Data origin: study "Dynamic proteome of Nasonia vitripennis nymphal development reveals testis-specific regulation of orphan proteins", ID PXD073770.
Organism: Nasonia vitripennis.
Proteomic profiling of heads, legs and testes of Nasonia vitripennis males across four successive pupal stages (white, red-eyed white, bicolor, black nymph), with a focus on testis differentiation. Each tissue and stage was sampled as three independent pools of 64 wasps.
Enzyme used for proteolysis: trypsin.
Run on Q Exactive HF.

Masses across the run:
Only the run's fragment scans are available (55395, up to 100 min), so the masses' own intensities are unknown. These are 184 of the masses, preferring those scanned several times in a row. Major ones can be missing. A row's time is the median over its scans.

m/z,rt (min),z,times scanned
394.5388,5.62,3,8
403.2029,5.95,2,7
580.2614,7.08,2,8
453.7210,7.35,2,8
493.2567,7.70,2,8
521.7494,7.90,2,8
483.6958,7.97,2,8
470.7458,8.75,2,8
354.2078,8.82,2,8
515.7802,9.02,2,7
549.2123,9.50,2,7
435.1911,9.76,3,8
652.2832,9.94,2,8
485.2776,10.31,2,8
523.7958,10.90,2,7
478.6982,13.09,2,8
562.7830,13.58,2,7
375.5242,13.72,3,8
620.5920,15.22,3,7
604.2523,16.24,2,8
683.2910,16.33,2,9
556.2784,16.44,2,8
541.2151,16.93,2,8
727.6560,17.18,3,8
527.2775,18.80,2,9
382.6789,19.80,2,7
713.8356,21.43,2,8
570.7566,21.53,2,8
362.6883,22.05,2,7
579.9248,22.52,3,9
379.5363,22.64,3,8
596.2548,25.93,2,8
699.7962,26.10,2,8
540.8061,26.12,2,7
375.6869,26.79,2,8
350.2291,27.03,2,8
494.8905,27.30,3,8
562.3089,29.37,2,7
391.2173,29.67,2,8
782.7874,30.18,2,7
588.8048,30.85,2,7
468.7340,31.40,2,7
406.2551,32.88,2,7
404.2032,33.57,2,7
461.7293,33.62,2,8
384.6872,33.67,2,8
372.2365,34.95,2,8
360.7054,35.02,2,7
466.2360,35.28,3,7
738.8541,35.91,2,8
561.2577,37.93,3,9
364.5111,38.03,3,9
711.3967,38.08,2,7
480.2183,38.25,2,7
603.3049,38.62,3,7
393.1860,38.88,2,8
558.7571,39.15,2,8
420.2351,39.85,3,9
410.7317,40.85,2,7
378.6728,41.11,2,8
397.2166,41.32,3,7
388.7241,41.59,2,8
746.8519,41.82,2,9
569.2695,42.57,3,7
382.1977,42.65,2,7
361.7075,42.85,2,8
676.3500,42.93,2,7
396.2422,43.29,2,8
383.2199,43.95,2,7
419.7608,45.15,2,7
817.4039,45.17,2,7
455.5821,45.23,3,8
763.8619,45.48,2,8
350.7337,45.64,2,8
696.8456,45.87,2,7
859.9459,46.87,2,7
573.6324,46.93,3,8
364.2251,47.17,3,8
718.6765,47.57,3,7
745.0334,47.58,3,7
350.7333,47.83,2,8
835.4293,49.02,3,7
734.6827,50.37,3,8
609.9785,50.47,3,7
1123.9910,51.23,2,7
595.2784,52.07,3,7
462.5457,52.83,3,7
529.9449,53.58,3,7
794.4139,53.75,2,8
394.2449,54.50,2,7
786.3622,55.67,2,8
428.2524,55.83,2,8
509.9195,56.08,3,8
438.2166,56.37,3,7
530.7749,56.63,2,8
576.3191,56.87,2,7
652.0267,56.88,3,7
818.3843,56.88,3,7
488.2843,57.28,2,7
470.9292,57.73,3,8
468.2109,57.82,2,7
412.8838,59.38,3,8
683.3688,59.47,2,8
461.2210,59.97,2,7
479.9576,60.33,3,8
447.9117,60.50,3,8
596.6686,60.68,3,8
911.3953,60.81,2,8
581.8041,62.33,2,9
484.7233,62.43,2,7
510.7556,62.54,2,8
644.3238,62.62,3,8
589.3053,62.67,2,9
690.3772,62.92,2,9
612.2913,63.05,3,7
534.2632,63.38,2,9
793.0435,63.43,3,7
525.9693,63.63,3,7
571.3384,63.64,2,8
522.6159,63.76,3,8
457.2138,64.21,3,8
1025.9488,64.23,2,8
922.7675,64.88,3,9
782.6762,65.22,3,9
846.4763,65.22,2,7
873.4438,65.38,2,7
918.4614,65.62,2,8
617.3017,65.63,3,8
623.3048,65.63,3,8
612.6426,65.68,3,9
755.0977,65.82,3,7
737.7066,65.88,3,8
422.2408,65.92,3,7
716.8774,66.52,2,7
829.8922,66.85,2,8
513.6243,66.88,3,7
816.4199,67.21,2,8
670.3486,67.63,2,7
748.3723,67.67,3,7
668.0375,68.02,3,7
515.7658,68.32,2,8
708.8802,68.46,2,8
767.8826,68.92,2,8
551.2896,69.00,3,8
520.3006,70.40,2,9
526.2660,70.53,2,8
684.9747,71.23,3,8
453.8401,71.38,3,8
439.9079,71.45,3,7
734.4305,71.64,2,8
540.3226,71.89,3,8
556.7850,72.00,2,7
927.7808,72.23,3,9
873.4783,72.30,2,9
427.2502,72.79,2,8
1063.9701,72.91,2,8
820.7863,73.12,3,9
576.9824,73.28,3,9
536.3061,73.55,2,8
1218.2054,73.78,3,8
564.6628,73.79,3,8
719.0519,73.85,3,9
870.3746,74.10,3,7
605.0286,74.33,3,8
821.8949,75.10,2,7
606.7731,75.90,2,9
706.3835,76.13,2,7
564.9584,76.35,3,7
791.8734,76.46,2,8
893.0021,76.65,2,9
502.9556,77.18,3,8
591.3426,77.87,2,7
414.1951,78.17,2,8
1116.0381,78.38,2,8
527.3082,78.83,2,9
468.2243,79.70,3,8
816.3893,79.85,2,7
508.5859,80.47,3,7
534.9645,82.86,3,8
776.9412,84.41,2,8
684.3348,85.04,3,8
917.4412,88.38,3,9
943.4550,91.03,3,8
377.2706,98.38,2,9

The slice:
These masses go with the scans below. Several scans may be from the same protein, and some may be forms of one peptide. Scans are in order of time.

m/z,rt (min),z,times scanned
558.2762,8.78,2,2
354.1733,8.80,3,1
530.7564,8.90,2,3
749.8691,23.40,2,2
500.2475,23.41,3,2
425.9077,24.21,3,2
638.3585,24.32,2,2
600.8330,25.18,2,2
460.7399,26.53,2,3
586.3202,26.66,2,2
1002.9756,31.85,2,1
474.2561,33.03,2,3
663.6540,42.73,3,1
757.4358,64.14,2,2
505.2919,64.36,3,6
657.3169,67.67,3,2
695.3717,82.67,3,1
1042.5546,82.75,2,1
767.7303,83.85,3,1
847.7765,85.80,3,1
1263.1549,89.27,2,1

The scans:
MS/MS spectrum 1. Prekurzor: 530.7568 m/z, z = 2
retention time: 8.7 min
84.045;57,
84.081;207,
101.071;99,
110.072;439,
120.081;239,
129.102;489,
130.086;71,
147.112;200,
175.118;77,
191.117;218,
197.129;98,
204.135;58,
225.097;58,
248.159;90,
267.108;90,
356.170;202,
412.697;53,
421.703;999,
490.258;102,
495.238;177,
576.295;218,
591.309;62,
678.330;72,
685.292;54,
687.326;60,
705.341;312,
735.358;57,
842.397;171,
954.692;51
Putative peptide: AFHEAEQTK, probability 0.99
Protein: transketolase (100115215, A0A7M7G1J0)
Peaks accounted for: E-H2O immonium at 84.05, K-NH3 immonium at 84.08, Q immonium at 101.07, H immonium at 110.07, F immonium at 120.08, y1-H2O at 129.10, y1-NH3 at 130.09, y1 at 147.11, a2 at 191.12, y2 at 248.16, internal-HE at 267.11, b3 at 356.17, y7-H2O++ at 412.70, y7++ at 421.70, y8++ at 495.24, y5 at 576.30, b6 at 685.29, y6-H2O at 687.33, y6 at 705.34, y7 at 842.40

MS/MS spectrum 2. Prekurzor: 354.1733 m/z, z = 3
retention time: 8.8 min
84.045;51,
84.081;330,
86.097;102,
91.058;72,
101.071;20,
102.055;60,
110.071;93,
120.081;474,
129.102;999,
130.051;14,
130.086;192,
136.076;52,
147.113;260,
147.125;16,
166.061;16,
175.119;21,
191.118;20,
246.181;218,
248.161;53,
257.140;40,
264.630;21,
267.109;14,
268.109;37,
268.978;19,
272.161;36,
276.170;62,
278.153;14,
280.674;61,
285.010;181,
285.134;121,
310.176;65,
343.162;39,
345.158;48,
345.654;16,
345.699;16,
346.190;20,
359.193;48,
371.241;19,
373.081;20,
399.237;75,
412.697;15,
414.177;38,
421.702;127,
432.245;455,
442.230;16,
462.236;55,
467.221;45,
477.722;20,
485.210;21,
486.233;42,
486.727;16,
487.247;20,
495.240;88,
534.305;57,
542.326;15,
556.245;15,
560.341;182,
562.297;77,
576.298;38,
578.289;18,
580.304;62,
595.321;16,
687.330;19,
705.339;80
Same neutral mass as scan 1, at another charge and at about the same time. Recurring here: that scan's y1, y2, y5, y6, y7++ and y8++.
Putative peptide: AFHEAEQTK, probability 0.99
Protein: transketolase (100115215, A0A7M7G1J0)
Peaks accounted for: E-H2O immonium at 84.05, K-NH3 immonium at 84.08, Q immonium at 101.07, E immonium at 102.06, H immonium at 110.07, F immonium at 120.08, y1-H2O at 129.10, y1-NH3 at 130.09, y1 at 147.11, a2 at 191.12, y2 at 248.16, y3-NH3 at 359.19, y7-H2O++ at 412.70, internal-FHE at 414.18, y7++ at 421.70, b4 at 485.21, y8-H2O++ at 486.23, y8-NH3++ at 486.73, y4-H2O at 487.25, y8++ at 495.24, b5 at 556.25, y5 at 576.30, y6-H2O at 687.33, y6 at 705.34

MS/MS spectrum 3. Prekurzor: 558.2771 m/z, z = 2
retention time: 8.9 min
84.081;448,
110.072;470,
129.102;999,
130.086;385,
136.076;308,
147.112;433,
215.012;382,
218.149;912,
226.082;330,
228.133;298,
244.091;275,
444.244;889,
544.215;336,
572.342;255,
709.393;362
Putative peptide: (ac)-SNYHKPEAK, probability 0.99
Protein: transketolase (100115215, A0A7M7G1J0)
Peaks accounted for: K-NH3 immonium at 84.08, H immonium at 110.07, y1-H2O at 129.10, y1-NH3 at 130.09, Y immonium at 136.08, y1 at 147.11, y2 at 218.15, b2-H2O at 226.08, b2 at 244.09, y4 at 444.24, b4 at 544.22, y5 at 572.34, y6 at 709.39

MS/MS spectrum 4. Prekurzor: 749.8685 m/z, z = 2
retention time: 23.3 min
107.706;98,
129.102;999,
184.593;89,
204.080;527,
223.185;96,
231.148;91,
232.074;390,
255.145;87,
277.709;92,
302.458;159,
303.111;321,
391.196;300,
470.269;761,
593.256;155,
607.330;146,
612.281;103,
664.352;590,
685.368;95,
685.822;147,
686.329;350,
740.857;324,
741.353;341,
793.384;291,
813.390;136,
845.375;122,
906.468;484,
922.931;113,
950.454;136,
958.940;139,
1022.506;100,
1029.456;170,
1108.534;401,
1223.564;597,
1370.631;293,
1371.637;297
Putative peptide: KFDSDLEGHPTPR, probability 0.99
Protein: transketolase (100115215, A0A7M7G1J0)
Peaks accounted for: y2-NH3 at 255.15, b3 at 391.20, y4 at 470.27, b5 at 593.26, y5 at 607.33, y11++ at 612.28, y6 at 664.35, y12++ at 685.82, prec-H2O++ at 740.86, prec-NH3++ at 741.35, y7 at 793.38, y8 at 906.47, b9 at 1029.46, y10 at 1108.53, y11 at 1223.56, y12 at 1370.63, y12 iso1 at 1371.64

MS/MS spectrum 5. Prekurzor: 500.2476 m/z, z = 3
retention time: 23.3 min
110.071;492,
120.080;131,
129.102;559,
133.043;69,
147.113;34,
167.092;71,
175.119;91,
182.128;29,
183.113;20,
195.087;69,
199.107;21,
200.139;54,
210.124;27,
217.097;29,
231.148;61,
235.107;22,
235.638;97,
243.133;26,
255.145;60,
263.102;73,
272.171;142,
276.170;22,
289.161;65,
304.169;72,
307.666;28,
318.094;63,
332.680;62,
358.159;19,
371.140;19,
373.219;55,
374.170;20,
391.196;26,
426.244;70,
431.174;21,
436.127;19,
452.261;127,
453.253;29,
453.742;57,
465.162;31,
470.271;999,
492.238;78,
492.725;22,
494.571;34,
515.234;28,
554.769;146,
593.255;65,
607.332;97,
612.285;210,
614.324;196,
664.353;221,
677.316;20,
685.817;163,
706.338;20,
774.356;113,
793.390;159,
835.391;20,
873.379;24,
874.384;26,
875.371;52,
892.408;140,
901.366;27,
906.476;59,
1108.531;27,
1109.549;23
The same neutral mass as scan 4, in a different charge state and at about the same time. Shared peaks include that scan's y4, y5, y6, y7, y8, y10, y11++ and y12++.
Putative peptide: KFDSDLEGHPTPR, probability 0.99
Protein: transketolase (100115215, A0A7M7G1J0)
Peaks accounted for: H immonium at 110.07, F immonium at 120.08, internal-GH-CO at 167.09, y1 at 175.12, internal-GH at 195.09, internal-PT at 199.11, internal-FD-CO at 235.11, y4++ at 235.64, internal-LE at 243.13, y2-NH3 at 255.15, internal-FD at 263.10, y2 at 272.17, b2 at 276.17, y5++ at 304.17, internal-DSD at 318.09, y6++ at 332.68, internal-DLE at 358.16, y3 at 373.22, b3-NH3 at 374.17, b3 at 391.20, internal-DSDL at 431.17, y4-H2O at 452.26, y8++ at 453.74, internal-FDSD at 465.16, y4 at 470.27, prec-NH3+++ at 494.57, b9++ at 515.23, y10++ at 554.77, b5 at 593.26, y5 at 607.33, y11++ at 612.29, y6 at 664.35, y12-NH3++ at 677.32, y12++ at 685.82, b6 at 706.34, y7 at 793.39, b7 at 835.39, b8-H2O at 874.38, b8-NH3 at 875.37, b8 at 892.41, y8 at 906.48, y10 at 1108.53

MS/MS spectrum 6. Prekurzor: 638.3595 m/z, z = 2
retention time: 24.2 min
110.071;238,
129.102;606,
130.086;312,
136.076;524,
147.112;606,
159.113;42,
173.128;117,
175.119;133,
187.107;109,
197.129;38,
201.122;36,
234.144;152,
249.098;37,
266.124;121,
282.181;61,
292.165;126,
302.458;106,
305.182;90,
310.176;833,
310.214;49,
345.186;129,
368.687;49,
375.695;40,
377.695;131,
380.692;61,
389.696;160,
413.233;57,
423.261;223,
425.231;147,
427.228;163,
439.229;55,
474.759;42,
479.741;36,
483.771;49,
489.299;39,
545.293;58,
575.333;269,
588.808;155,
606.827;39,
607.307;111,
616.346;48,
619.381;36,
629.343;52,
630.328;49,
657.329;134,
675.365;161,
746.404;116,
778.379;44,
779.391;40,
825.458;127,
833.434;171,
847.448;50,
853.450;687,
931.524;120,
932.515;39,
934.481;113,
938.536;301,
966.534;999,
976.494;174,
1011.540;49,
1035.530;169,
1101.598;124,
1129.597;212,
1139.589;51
Putative peptide: TSRPNTPVIYK, probability 0.99
Protein: transketolase (100115215, A0A7M7G1J0)
Peaks accounted for: y1-H2O at 129.10, y1-NH3 at 130.09, Y immonium at 136.08, y1 at 147.11, internal-PV at 197.13, y2-H2O at 292.17, y2 at 310.18, internal-PVI at 310.21, b3 at 345.19, b7-H2O++ at 368.69, b7++ at 377.70, y3 at 423.26, b8++ at 427.23, b9++ at 483.77, y5 at 619.38, b6 at 657.33, a8 at 825.46, b8 at 853.45, y8 at 931.52, a9 at 938.54, b9 at 966.53, a10 at 1101.60, b10 at 1129.60
Probable second peptide in the scan: HEKPGSAAVTTSAGEAIASK [z=3] - y2 at 234.14, y3 at 305.18, y5 at 489.30, y7 at 675.37, y8 at 746.40, b8 at 778.38, y9 at 833.43, y10 at 934.48, y11 at 1035.53

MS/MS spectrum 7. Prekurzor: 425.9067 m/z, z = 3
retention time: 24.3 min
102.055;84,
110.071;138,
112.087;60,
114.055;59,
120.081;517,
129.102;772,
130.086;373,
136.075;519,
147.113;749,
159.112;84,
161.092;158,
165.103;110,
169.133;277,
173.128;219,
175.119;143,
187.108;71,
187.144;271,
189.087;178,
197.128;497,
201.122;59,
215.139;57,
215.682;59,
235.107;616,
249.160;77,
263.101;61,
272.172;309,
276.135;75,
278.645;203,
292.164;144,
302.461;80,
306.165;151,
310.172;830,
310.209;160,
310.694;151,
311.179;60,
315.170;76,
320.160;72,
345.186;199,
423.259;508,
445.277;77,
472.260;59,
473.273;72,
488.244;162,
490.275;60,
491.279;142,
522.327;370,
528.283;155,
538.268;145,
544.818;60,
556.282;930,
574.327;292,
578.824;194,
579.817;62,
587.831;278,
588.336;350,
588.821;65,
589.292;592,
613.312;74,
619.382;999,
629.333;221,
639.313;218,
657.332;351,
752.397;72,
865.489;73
The same neutral mass as scan 6, in a different charge state and at about the same time. The peaks in common include scan 6's b3, b6, y1, y2, y3 and y5.
Putative peptide: TSRPNTPVIYK, probability 0.99
Protein: transketolase (100115215, A0A7M7G1J0)
Peaks accounted for: R-NH3 immonium at 112.09, y1-H2O at 129.10, y1-NH3 at 130.09, Y immonium at 136.08, y1 at 147.11, a2 at 161.09, internal-PV-CO at 169.13, b2 at 189.09, internal-PV at 197.13, b5++ at 278.65, y2-H2O at 292.16, y2 at 310.17, y8+++ at 311.18, b6-H2O++ at 320.16, b3 at 345.19, y3 at 423.26, internal-PVIY at 473.27, y4 at 522.33, b5-H2O at 538.27, b5 at 556.28, y10-H2O++ at 578.82, y10++ at 587.83, y10++ iso1 at 588.34, y5 at 619.38, a6 at 629.33, b6-H2O at 639.31, b6 at 657.33

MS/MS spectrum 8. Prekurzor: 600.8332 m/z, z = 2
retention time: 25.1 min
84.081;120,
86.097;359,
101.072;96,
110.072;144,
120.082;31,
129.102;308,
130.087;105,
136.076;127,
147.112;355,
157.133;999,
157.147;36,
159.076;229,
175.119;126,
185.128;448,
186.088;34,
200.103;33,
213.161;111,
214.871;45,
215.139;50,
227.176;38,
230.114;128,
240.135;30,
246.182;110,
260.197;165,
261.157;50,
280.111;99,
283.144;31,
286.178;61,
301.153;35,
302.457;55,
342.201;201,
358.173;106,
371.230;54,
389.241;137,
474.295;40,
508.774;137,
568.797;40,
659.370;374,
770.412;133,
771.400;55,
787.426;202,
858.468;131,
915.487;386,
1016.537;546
Putative peptide: AITGAQGQEVVK, probability 0.99
Protein: transketolase (100115215, A0A7M7G1J0)
Peaks accounted for: K-NH3 immonium at 84.08, L/I immonium at 86.10, Q immonium at 101.07, y1-H2O at 129.10, y1-NH3 at 130.09, y1 at 147.11, a2 at 157.13, internal-TG at 159.08, b2 at 185.13, internal-QG at 186.09, internal-AQ at 200.10, internal-IT at 215.14, internal-TGA at 230.11, y2 at 246.18, b3 at 286.18, internal-TGAQ at 358.17, y4 at 474.30, y10++ at 508.77, y6 at 659.37, y7-NH3 at 770.41, y7 at 787.43, y8 at 858.47, y9 at 915.49, y10 at 1016.54

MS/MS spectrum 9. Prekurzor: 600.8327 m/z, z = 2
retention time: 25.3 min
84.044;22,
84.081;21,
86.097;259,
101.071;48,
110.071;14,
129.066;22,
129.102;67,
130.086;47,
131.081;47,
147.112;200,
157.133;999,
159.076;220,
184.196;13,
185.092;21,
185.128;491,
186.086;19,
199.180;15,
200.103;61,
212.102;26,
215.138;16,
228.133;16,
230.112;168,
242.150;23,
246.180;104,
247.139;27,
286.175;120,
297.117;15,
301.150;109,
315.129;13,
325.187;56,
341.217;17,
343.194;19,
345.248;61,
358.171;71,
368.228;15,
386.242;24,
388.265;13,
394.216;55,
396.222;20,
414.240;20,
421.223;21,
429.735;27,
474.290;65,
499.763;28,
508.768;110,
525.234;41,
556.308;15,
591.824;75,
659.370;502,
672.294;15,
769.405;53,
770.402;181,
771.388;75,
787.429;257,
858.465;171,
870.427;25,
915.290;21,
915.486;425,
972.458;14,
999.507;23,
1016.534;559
The same precursor as scan 8 and at about the same time. The peaks in common include that scan's y2, y4, y6, y7, y8, y9, y10 and y10++.
Putative peptide: AITGAQGQEVVK, probability 0.99
Protein: transketolase (100115215, A0A7M7G1J0)
Peaks accounted for: E-H2O immonium at 84.04, K-NH3 immonium at 84.08, L/I immonium at 86.10, Q immonium at 101.07, internal-GA at 129.07, y1-H2O at 129.10, y1-NH3 at 130.09, internal-TG-CO at 131.08, y1 at 147.11, a2 at 157.13, internal-TG at 159.08, b2 at 185.13, internal-QG at 186.09, internal-AQ at 200.10, internal-TGA-H2O at 212.10, internal-IT at 215.14, internal-TGA at 230.11, y2 at 246.18, b3 at 286.18, internal-GQE-H2O at 297.12, internal-GQE at 315.13, b4-H2O at 325.19, b4 at 343.19, y3 at 345.25, internal-TGAQ at 358.17, y7++ at 394.22, b5-H2O at 396.22, y8-NH3++ at 421.22, y8++ at 429.74, y4 at 474.29, y10-H2O++ at 499.76, y10++ at 508.77, y11-H2O++ at 556.31, prec-H2O++ at 591.82, y6 at 659.37, y7-NH3 at 770.40, y7 at 787.43, y8 at 858.47, y9 at 915.49, y10-NH3 at 999.51, y10 at 1016.53

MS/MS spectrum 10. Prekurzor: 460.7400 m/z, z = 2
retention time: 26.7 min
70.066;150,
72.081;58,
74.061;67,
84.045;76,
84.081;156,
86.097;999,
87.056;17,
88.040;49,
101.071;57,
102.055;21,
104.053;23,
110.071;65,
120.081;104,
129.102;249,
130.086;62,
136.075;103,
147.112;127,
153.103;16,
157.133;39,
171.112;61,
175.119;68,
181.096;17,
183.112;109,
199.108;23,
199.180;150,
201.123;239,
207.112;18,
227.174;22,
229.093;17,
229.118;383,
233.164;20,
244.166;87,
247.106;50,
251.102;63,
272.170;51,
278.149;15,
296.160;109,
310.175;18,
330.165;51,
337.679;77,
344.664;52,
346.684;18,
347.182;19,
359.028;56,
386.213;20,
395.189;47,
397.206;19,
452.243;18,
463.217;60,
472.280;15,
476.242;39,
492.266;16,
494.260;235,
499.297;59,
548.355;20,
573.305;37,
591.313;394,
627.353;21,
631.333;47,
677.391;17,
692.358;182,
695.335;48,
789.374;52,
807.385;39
Putative peptide: LDTPPSYK, probability 0.99
Protein: transketolase (100115215, A0A7M7G1J0)
Peaks accounted for: P immonium at 70.07, T immonium at 74.06, K-NH3 immonium at 84.08, L/I immonium at 86.10, D immonium at 88.04, y1-H2O at 129.10, y1-NH3 at 130.09, Y immonium at 136.08, y1 at 147.11, internal-TP-CO at 171.11, internal-TP-H2O at 181.10, internal-TP at 199.11, a2 at 201.12, b2 at 229.12, internal-SY at 251.10, y5++ at 296.16, y2 at 310.18, b3 at 330.17, y6-H2O++ at 337.68, y6++ at 346.68, y7-H2O++ at 395.19, y3 at 397.21, y4 at 494.26, y5-H2O at 573.31, y5 at 591.31, y6 at 692.36, y7-H2O at 789.37, y7 at 807.39

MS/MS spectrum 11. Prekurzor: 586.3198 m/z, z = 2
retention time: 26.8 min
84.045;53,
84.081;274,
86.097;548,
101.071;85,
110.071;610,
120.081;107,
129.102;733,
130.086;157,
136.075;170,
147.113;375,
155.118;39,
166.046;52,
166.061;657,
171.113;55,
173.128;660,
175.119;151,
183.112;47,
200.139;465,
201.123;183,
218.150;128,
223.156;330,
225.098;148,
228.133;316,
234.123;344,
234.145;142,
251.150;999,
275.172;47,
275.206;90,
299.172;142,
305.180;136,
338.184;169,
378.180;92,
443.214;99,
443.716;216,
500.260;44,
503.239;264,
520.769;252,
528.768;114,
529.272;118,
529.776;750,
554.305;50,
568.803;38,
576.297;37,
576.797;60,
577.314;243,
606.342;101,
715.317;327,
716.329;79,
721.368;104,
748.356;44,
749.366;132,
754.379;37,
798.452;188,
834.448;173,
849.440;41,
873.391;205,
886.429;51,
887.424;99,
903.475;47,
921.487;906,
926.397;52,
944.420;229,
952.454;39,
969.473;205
Putative peptide: IHSLDSTLASK, probability 0.99
Protein: transketolase (100115215, A0A7M7G1J0)
Peaks accounted for: K-NH3 immonium at 84.08, L/I immonium at 86.10, H immonium at 110.07, y1-H2O at 129.10, y1-NH3 at 130.09, y1 at 147.11, internal-SL-CO at 173.13, internal-SL-H2O at 183.11, internal-SL at 201.12, a2 at 223.16, internal-HS at 225.10, y2 at 234.15, b2 at 251.15, y3 at 305.18, b3 at 338.18, y10-H2O++ at 520.77, y10++ at 529.78, prec-H2O++ at 577.31, y6 at 606.34, y7 at 721.37, b7 at 754.38, y8 at 834.45, b8-H2O at 849.44, y9-H2O at 903.48, y9 at 921.49
Probable second peptide in the scan: NLAGTPDAPC(cam)R [z=2] - y1 at 175.12, b2 at 228.13, b3 at 299.17, y4 at 503.24, y6 at 715.32, y8 at 873.39, y9 at 944.42

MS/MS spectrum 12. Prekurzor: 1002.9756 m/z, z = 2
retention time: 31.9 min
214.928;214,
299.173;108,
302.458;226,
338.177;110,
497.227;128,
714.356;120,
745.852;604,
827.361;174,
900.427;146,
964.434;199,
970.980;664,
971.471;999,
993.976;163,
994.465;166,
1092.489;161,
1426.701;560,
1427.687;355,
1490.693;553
Putative peptide: LGQSEPTSLQHNM(ox)EVYR, probability 0.90
Protein: transketolase (100115215, A0A7M7G1J0)
Peaks accounted for: b3 at 299.17, y2 at 338.18, b5-H2O at 497.23, y12++ at 745.85, y6 at 827.36, y7-CH4SO at 900.43, y7 at 964.43, prec-H2O++ at 993.98, prec-NH3++ at 994.47, y8 at 1092.49, y12-CH4SO at 1426.70, y12 at 1490.69

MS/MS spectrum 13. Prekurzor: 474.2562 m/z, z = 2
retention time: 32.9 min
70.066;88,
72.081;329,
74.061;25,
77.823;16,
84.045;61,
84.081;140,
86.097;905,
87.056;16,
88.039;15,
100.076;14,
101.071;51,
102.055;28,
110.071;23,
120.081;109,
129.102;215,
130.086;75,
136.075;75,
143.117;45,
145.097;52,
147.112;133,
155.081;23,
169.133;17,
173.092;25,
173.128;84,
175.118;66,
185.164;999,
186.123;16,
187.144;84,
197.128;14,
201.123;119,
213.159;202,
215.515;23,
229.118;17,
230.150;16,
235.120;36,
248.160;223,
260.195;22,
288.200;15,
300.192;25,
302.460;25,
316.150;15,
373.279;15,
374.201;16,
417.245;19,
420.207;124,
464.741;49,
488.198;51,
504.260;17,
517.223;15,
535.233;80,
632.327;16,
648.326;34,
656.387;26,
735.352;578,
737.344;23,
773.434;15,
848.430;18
Putative peptide: VISLDGDTK, probability 0.99
Protein: transketolase (100115215, A0A7M7G1J0)
Peaks accounted for: V immonium at 72.08, T immonium at 74.06, K-NH3 immonium at 84.08, L/I immonium at 86.10, D immonium at 88.04, y1-H2O at 129.10, y1-NH3 at 130.09, y1 at 147.11, internal-IS-CO at 173.13, a2 at 185.16, internal-IS at 201.12, b2 at 213.16, internal-LD at 229.12, y2-H2O at 230.15, y2 at 248.16, b3 at 300.19, y6-NH3++ at 316.15, y4 at 420.21, y5-H2O at 517.22, y5 at 535.23, y6 at 648.33, y7 at 735.35, y8 at 848.43

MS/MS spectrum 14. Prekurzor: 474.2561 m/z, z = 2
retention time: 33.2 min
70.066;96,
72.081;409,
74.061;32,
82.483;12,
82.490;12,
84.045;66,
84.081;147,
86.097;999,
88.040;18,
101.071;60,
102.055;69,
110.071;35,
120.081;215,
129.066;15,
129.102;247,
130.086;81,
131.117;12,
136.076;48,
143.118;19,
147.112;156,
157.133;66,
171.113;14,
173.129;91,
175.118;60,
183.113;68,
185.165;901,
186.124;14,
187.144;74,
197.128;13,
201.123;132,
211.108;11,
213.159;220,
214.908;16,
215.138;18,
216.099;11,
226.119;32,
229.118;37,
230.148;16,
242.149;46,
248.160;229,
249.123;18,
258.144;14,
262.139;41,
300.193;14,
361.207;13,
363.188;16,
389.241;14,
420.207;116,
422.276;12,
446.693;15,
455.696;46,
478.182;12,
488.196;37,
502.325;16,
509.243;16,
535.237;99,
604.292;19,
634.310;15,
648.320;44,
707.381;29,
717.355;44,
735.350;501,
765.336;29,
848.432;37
Same precursor as scan 13 and at about the same time. The peaks in common include that scan's b3, y1, y2, y4, y5, y6, y7 and y8.
Putative peptide: VISLDGDTK, probability 0.99
Protein: transketolase (100115215, A0A7M7G1J0)
Peaks accounted for: V immonium at 72.08, T immonium at 74.06, K-NH3 immonium at 84.08, L/I immonium at 86.10, D immonium at 88.04, y1-H2O at 129.10, y1-NH3 at 130.09, y1 at 147.11, internal-IS-CO at 173.13, internal-IS-H2O at 183.11, a2 at 185.17, internal-IS at 201.12, b2 at 213.16, internal-LD at 229.12, y2-H2O at 230.15, y2 at 248.16, b3 at 300.19, y3 at 363.19, y4 at 420.21, y5 at 535.24, y6 at 648.32, y7 at 735.35, y8 at 848.43

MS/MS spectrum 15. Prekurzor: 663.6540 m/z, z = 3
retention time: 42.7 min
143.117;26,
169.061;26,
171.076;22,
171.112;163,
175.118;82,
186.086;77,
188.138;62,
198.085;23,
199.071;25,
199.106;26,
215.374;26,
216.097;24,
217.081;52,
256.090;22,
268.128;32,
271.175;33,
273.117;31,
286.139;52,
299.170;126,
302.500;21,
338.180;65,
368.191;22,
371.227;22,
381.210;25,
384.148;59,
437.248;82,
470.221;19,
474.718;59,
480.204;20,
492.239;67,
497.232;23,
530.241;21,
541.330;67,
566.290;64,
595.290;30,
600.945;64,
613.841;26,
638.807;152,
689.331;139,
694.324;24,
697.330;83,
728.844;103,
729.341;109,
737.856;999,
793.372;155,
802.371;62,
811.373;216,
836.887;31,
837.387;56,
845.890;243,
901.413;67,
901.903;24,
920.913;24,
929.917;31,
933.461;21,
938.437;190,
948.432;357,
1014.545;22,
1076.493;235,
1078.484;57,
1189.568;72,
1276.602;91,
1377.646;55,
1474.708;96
Against scan 12, this peptide measures about 16.00 Da lighter. The peaks in common include that scan's b3 and y2. Moved by the same mass, divided by the ion's charge: scan 12's y6 to 811.37, y7 to 948.43, y8 to 1076.49, y12 to 1474.71, y12++ to 737.86.
Putative peptide: LGQSEPTSLQHNMEVYR, probability 0.99
Protein: transketolase (100115215, A0A7M7G1J0)
Peaks accounted for: a2 at 143.12, b2 at 171.11, y1 at 175.12, internal-GQ at 186.09, internal-QS-H2O at 198.09, internal-SE-H2O at 199.07, internal-PT at 199.11, internal-QS at 216.10, internal-SE at 217.08, internal-PTS-H2O at 268.13, a3 at 271.18, internal-GQS at 273.12, internal-PTS at 286.14, b3 at 299.17, y2 at 338.18, b4-H2O at 368.19, y3 at 437.25, y7++ at 474.72, b5-H2O at 497.23, y8-NH3++ at 530.24, y4 at 566.29, y9++ at 595.29, y10++ at 638.81, y11++ at 689.33, y5 at 697.33, y12-H2O++ at 728.84, y12-NH3++ at 729.34, y12++ at 737.86, y6-H2O at 793.37, y13++ at 802.37, y6 at 811.37, y14-H2O++ at 836.89, y14-NH3++ at 837.39, y14++ at 845.89, y15-NH3++ at 901.41, y16-NH3++ at 929.92, y16++ at 938.44, y7 at 948.43, y8 at 1076.49, y9 at 1189.57, y10 at 1276.60, y11 at 1377.65, y12 at 1474.71

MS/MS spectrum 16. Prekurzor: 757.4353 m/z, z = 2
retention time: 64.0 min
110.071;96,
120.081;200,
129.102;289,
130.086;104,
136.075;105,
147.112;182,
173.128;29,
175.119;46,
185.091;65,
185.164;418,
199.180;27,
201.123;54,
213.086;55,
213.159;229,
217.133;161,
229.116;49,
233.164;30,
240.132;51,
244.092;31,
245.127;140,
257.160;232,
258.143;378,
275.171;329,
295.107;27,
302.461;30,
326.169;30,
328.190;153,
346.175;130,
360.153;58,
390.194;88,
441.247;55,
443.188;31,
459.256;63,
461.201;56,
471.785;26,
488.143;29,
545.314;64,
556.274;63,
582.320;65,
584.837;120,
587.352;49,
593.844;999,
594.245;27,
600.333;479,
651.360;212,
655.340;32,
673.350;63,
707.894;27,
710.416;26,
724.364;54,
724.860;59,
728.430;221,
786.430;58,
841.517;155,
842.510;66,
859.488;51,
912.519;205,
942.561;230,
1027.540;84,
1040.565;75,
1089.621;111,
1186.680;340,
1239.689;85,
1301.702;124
Putative peptide: VLDPFTIKPIDQK, probability 0.99
Protein: transketolase (100115215, A0A7M7G1J0)
Peaks accounted for: F immonium at 120.08, y1-H2O at 129.10, y1-NH3 at 130.09, y1 at 147.11, internal-DP-CO at 185.09, a2 at 185.16, internal-LD-CO at 201.12, internal-DP at 213.09, b2 at 213.16, internal-PF-CO at 217.13, internal-LD at 229.12, internal-DQ at 244.09, internal-PF at 245.13, y2-H2O at 257.16, y2-NH3 at 258.14, y2 at 275.17, internal-LDP at 326.17, b3 at 328.19, internal-PFT at 346.18, internal-DPF at 360.15, y3 at 390.19, internal-PFTI at 459.26, internal-DPFT at 461.20, y8++ at 471.79, y9++ at 545.31, y5-H2O at 582.32, y10-H2O++ at 584.84, internal-PFTIK at 587.35, y10++ at 593.84, y5 at 600.33, y11++ at 651.36, b6-H2O at 655.34, b6 at 673.35, y12++ at 707.89, y6-H2O at 710.42, y6 at 728.43, b7 at 786.43, y7 at 841.52, y8 at 942.56, y9 at 1089.62, y10 at 1186.68, b11 at 1239.69, y11 at 1301.70

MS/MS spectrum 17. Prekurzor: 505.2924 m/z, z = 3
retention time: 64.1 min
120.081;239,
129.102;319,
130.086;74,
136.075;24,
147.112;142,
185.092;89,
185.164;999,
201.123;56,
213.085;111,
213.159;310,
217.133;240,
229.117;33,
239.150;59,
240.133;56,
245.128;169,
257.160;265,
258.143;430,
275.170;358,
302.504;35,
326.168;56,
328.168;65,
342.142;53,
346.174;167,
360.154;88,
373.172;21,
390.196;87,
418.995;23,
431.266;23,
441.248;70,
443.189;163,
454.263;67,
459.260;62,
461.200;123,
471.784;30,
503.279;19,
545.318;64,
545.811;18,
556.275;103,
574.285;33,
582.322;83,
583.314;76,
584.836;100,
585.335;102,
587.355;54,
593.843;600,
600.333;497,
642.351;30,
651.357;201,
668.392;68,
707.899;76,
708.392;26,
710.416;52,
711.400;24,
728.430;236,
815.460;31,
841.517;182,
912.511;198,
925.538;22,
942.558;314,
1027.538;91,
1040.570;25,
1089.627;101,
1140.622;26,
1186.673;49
Same neutral mass as scan 16, at another charge and at about the same time. The peaks in common include that scan's y8, y8++, y9, y9++, y10, y10++, y11++ and y12++.
Putative peptide: VLDPFTIKPIDQK, probability 0.99
Protein: transketolase (100115215, A0A7M7G1J0)
Peaks accounted for: F immonium at 120.08, y1-H2O at 129.10, y1-NH3 at 130.09, y1 at 147.11, internal-DP-CO at 185.09, a2 at 185.16, internal-LD-CO at 201.12, internal-DP at 213.09, b2 at 213.16, internal-PF-CO at 217.13, internal-LD at 229.12, internal-PF at 245.13, y2-H2O at 257.16, y2-NH3 at 258.14, y2 at 275.17, internal-LDP at 326.17, internal-PFT at 346.17, internal-DPF at 360.15, y3-NH3 at 373.17, y3 at 390.20, internal-KPID at 454.26, internal-PFTI at 459.26, internal-DPFT at 461.20, y8++ at 471.78, y4 at 503.28, y9++ at 545.32, y5-H2O at 582.32, y10-H2O++ at 584.84, y10-NH3++ at 585.34, internal-PFTIK at 587.36, y10++ at 593.84, y5 at 600.33, y11-H2O++ at 642.35, y11++ at 651.36, y12++ at 707.90, y6-H2O at 710.42, y6-NH3 at 711.40, y6 at 728.43, y7 at 841.52, y8-NH3 at 925.54, y8 at 942.56, y9 at 1089.63, y10 at 1186.67

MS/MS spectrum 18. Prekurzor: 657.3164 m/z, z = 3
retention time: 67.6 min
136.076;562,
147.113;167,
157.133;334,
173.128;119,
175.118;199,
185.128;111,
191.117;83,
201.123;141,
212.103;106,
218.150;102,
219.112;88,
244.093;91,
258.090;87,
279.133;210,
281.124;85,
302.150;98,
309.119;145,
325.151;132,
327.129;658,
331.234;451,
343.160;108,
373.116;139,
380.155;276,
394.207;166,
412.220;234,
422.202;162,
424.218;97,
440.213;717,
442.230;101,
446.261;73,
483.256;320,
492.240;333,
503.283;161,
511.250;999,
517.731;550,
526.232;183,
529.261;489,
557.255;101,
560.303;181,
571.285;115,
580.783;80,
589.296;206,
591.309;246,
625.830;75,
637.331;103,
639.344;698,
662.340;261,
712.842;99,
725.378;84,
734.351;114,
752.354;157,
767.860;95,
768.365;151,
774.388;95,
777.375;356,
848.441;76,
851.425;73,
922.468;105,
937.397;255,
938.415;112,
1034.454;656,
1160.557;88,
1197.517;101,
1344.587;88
Putative peptide: AIPGSTVFYPC(cam)DAVSTER, probability 0.99
Protein: transketolase (100115215, A0A7M7G1J0)
Peaks accounted for: Y immonium at 136.08, a2 at 157.13, y1 at 175.12, b2 at 185.13, internal-PGST at 343.16, internal-PC(cam)D at 373.12, internal-PGSTV at 442.23, y4 at 492.24, internal-TVFY at 511.25, y9++ at 517.73, internal-PGSTVF at 589.30, y5 at 591.31, y6 at 662.34, y7 at 777.38, y8 at 937.40, y9 at 1034.45, y10 at 1197.52, y11 at 1344.59

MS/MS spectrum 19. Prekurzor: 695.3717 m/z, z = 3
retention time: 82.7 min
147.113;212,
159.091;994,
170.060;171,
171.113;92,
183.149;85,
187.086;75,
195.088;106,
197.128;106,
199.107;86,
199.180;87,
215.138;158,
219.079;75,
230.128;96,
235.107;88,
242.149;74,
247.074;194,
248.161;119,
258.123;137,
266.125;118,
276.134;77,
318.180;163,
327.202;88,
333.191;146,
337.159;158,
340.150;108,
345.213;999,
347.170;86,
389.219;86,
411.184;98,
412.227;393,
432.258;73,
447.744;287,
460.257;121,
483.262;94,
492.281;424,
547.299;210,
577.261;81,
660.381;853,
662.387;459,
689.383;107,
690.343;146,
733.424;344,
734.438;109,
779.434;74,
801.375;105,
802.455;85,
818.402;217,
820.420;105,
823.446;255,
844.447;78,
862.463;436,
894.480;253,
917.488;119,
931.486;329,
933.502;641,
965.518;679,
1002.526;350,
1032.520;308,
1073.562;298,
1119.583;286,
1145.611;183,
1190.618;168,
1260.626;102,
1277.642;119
Putative peptide: GHAAPILYAAWAEAGLFPTK, probability 0.99
Protein: transketolase (100115215, A0A7M7G1J0)
Peaks accounted for: y1 at 147.11, W immonium at 159.09, internal-GL at 171.11, b2 at 195.09, internal-PT at 199.11, internal-AW-CO at 230.13, internal-YA at 235.11, internal-AGL at 242.15, y2 at 248.16, internal-AW at 258.12, b3 at 266.13, internal-GLF at 318.18, y3-H2O at 327.20, b4 at 337.16, y3 at 345.21, internal-AGLF at 389.22, b8++ at 412.23, b9++ at 447.74, b10++ at 483.26, y4 at 492.28, b6 at 547.30, b7 at 660.38, y6 at 662.39, y7 at 733.42, b8 at 823.45, y8-H2O at 844.45, y8 at 862.46, b9 at 894.48, y9 at 933.50, b10 at 965.52, y10 at 1119.58, y11 at 1190.62
Probable second peptide in the scan: MDIDDLNSLLDK [z=2] - b2 at 247.07, y6 at 689.38, y8 at 917.49, y9 at 1032.52, y11 at 1260.63

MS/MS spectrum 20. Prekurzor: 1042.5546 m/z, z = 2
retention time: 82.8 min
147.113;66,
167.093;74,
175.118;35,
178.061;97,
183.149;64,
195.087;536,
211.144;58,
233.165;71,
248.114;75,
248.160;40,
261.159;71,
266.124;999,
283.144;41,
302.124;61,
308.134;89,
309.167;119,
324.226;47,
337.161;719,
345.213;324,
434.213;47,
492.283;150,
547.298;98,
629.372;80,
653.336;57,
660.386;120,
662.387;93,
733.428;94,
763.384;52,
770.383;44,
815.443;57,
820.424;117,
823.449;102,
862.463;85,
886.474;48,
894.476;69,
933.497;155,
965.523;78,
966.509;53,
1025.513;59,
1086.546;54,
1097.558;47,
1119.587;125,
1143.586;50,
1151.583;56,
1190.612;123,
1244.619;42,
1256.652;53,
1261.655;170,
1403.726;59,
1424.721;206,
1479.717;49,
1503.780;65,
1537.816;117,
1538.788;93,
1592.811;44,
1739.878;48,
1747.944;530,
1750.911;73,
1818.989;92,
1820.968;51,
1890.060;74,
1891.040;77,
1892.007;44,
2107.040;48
Same neutral mass as scan 19, at another charge and at about the same time. Recurring here: scan 19's y3, y4, y6, y7, y8, y9, y10 and y11.
Putative peptide: GHAAPILYAAWAEAGLFPTK, probability 0.99
Protein: transketolase (100115215, A0A7M7G1J0)
Peaks accounted for: y1 at 147.11, a2 at 167.09, internal-PI-CO at 183.15, b2 at 195.09, internal-PI at 211.14, internal-LF-CO at 233.17, b3-H2O at 248.11, y2 at 248.16, internal-LF at 261.16, b3 at 266.12, a4 at 309.17, internal-PIL at 324.23, b4 at 337.16, y3 at 345.21, b5 at 434.21, y4 at 492.28, b6 at 547.30, b7 at 660.39, y6 at 662.39, y7 at 733.43, b8 at 823.45, y8 at 862.46, b9 at 894.48, y9 at 933.50, b10 at 965.52, y10 at 1119.59, b11 at 1151.58, y11 at 1190.61, y12-NH3 at 1244.62, y12 at 1261.66, y13 at 1424.72, b15 at 1479.72, y14 at 1537.82, b16 at 1592.81, b17 at 1739.88, y16 at 1747.94, y17 at 1818.99

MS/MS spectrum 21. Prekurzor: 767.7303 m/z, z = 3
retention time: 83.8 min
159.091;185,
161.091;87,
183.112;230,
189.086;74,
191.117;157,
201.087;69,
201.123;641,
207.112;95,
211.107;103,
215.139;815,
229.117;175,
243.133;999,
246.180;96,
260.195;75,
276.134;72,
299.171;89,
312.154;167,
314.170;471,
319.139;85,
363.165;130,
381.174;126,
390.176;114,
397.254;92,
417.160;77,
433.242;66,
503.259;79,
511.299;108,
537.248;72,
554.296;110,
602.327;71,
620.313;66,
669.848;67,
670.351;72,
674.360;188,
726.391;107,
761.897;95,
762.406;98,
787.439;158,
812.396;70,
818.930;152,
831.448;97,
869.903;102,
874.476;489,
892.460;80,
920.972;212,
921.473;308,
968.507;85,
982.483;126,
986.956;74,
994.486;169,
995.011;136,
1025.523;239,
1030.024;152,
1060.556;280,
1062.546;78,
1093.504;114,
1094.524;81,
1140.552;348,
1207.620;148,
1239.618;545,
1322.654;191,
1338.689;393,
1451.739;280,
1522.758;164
Putative peptide: LEAFGFNALVVDGHDVEELVK, probability 0.99
Protein: transketolase (100115215, A0A7M7G1J0)
Peaks accounted for: internal-EA at 201.09, a2 at 215.14, b2 at 243.13, y2 at 246.18, internal-AFG at 276.13, internal-NAL at 299.17, b3 at 314.17, internal-GFN at 319.14, internal-GFNA at 390.18, y11++ at 620.31, y12++ at 669.85, y12++ iso1 at 670.35, y13++ at 726.39, y15++ at 818.93, y7 at 831.45, y16++ at 892.46, y17++ at 920.97, y17++ iso1 at 921.47, y8 at 968.51, y9 at 1025.52, y19++ at 1030.02, b10 at 1062.55, y10 at 1140.55, y11 at 1239.62, y12 at 1338.69
Probable second peptide in the scan: EVTSFDTAEDFWSLYNHIK [z=3] - b2 at 229.12, y2 at 260.20, y3 at 397.25, y4 at 511.30, y5 at 674.36, y6 at 787.44, y7 at 874.48, y8 at 1060.56, y9 at 1207.62, y10 at 1322.65

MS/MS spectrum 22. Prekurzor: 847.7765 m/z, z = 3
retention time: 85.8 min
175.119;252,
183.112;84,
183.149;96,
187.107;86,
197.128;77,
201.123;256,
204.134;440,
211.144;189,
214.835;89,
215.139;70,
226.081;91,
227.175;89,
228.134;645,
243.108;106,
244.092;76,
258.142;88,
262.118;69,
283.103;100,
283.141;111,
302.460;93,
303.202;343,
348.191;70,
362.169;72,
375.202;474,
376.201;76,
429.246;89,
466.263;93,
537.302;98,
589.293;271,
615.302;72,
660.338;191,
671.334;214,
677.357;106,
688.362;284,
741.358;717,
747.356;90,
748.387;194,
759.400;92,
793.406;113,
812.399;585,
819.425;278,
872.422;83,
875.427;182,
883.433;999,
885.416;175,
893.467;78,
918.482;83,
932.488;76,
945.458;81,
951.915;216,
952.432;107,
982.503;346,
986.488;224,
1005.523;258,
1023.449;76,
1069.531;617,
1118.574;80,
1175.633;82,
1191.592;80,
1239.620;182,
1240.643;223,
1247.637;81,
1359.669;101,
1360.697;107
Putative peptide: LNFVDVATGSLGQGLSVAAGM(ox)AYVGK, probability 0.99
Protein: transketolase (100115215, A0A7M7G1J0)
Peaks accounted for: internal-SL-H2O at 183.11, y2-NH3 at 187.11, internal-SL at 201.12, y2 at 204.13, b2 at 228.13, internal-GQG at 243.11, internal-GSL at 258.14, internal-NF at 262.12, y3 at 303.20, internal-FVD at 362.17, b3 at 375.20, y4 at 466.26, y5 at 537.30, b5 at 589.29, b6-NH3 at 671.33, y7-CH4SO at 677.36, b6 at 688.36, y7 at 741.36, b7 at 759.40, y8 at 812.40, y9 at 883.43, y10 at 982.50, b10-H2O at 986.49, y11 at 1069.53, y13-CH4SO at 1175.63, y13 at 1239.62, b14 at 1359.67

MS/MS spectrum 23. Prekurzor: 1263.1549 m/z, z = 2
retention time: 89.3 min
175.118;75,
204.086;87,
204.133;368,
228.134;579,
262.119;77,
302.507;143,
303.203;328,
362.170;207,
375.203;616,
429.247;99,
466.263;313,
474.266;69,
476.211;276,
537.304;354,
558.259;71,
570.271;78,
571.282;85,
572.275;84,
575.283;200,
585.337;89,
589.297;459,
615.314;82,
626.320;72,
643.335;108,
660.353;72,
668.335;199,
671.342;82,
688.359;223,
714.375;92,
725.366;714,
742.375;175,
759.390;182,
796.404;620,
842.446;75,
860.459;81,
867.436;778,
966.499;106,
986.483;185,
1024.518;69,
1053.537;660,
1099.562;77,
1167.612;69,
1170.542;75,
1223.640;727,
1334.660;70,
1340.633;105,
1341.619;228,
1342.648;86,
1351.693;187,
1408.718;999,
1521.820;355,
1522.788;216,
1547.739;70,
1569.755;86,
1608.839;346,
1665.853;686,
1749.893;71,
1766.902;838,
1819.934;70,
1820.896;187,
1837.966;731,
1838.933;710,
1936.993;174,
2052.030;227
Against scan 22, this peptide measures about 16.01 Da lighter. Shared peaks include scan 22's b3, b5, b6, b7, y2, y3, y4 and y5. Shifted by that mass: that scan's y8 to 796.40, y9 to 867.44, y10 to 966.50, y11 to 1053.54.
Putative peptide: LNFVDVATGSLGQGLSVAAGMAYVGK, probability 0.99
Protein: transketolase (100115215, A0A7M7G1J0)
Peaks accounted for: y2 at 204.13, b2 at 228.13, internal-NF at 262.12, y3 at 303.20, internal-FVD at 362.17, b3 at 375.20, y4 at 466.26, b4 at 474.27, internal-NFVD at 476.21, y5 at 537.30, b5-H2O at 571.28, b5-NH3 at 572.28, b5 at 589.30, y6 at 668.34, b6-NH3 at 671.34, b6 at 688.36, y7 at 725.37, b7-NH3 at 742.38, b7 at 759.39, y8 at 796.40, b8-H2O at 842.45, b8 at 860.46, y9 at 867.44, y10 at 966.50, b10-H2O at 986.48, y11 at 1053.54, b11-H2O at 1099.56, y13 at 1223.64, y14-NH3 at 1334.66, b14-NH3 at 1342.65, y14 at 1351.69, y15 at 1408.72, y16 at 1521.82, y17 at 1608.84, y18 at 1665.85, y19-NH3 at 1749.89, y19 at 1766.90, y20-H2O at 1819.93, y20-NH3 at 1820.90, y20 at 1837.97, y21 at 1936.99, y22 at 2052.03

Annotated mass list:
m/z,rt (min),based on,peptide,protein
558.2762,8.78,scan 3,(ac)-SNYHKPEAK,transketolase (A0A7M7G1J0)
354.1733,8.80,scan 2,AFHEAEQTK,transketolase (A0A7M7G1J0)
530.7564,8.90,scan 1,AFHEAEQTK,transketolase (A0A7M7G1J0)
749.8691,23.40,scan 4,KFDSDLEGHPTPR,transketolase (A0A7M7G1J0)
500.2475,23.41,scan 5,KFDSDLEGHPTPR,transketolase (A0A7M7G1J0)
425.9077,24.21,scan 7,TSRPNTPVIYK,transketolase (A0A7M7G1J0)
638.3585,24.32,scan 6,TSRPNTPVIYK,transketolase (A0A7M7G1J0)
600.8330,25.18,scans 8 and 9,AITGAQGQEVVK,transketolase (A0A7M7G1J0)
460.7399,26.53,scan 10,LDTPPSYK,transketolase (A0A7M7G1J0)
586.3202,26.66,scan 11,IHSLDSTLASK,transketolase (A0A7M7G1J0)
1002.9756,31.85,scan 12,LGQSEPTSLQHNM(ox)EVYR,transketolase (A0A7M7G1J0)
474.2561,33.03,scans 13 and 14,VISLDGDTK,transketolase (A0A7M7G1J0)
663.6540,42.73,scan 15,LGQSEPTSLQHNMEVYR,transketolase (A0A7M7G1J0)
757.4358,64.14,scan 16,VLDPFTIKPIDQK,transketolase (A0A7M7G1J0)
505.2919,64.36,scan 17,VLDPFTIKPIDQK,transketolase (A0A7M7G1J0)
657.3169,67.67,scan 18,AIPGSTVFYPC(cam)DAVSTER,transketolase (A0A7M7G1J0)
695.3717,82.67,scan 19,GHAAPILYAAWAEAGLFPTK,transketolase (A0A7M7G1J0)
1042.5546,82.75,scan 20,GHAAPILYAAWAEAGLFPTK,transketolase (A0A7M7G1J0)
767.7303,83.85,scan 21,LEAFGFNALVVDGHDVEELVK,transketolase (A0A7M7G1J0)
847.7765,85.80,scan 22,LNFVDVATGSLGQGLSVAAGM(ox)AYVGK,transketolase (A0A7M7G1J0)
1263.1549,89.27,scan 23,LNFVDVATGSLGQGLSVAAGMAYVGK,transketolase (A0A7M7G1J0)

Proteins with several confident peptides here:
- Scans 1, 2, 3, 4, 5, 6, 7, 8, 9, 10, 11, 12, 13, 14, 15, 16, 17, 18, 19, 20, 21, 22 and 23: 14 peptides of transketolase (100115215, A0A7M7G1J0). These scans cover residues 2-10, 24-34, 76-95, 102-140, 187-203, 206-235, 264-275, 308-315, 340-348, 444-461, 477-487 and 536-548 of its 627 residues.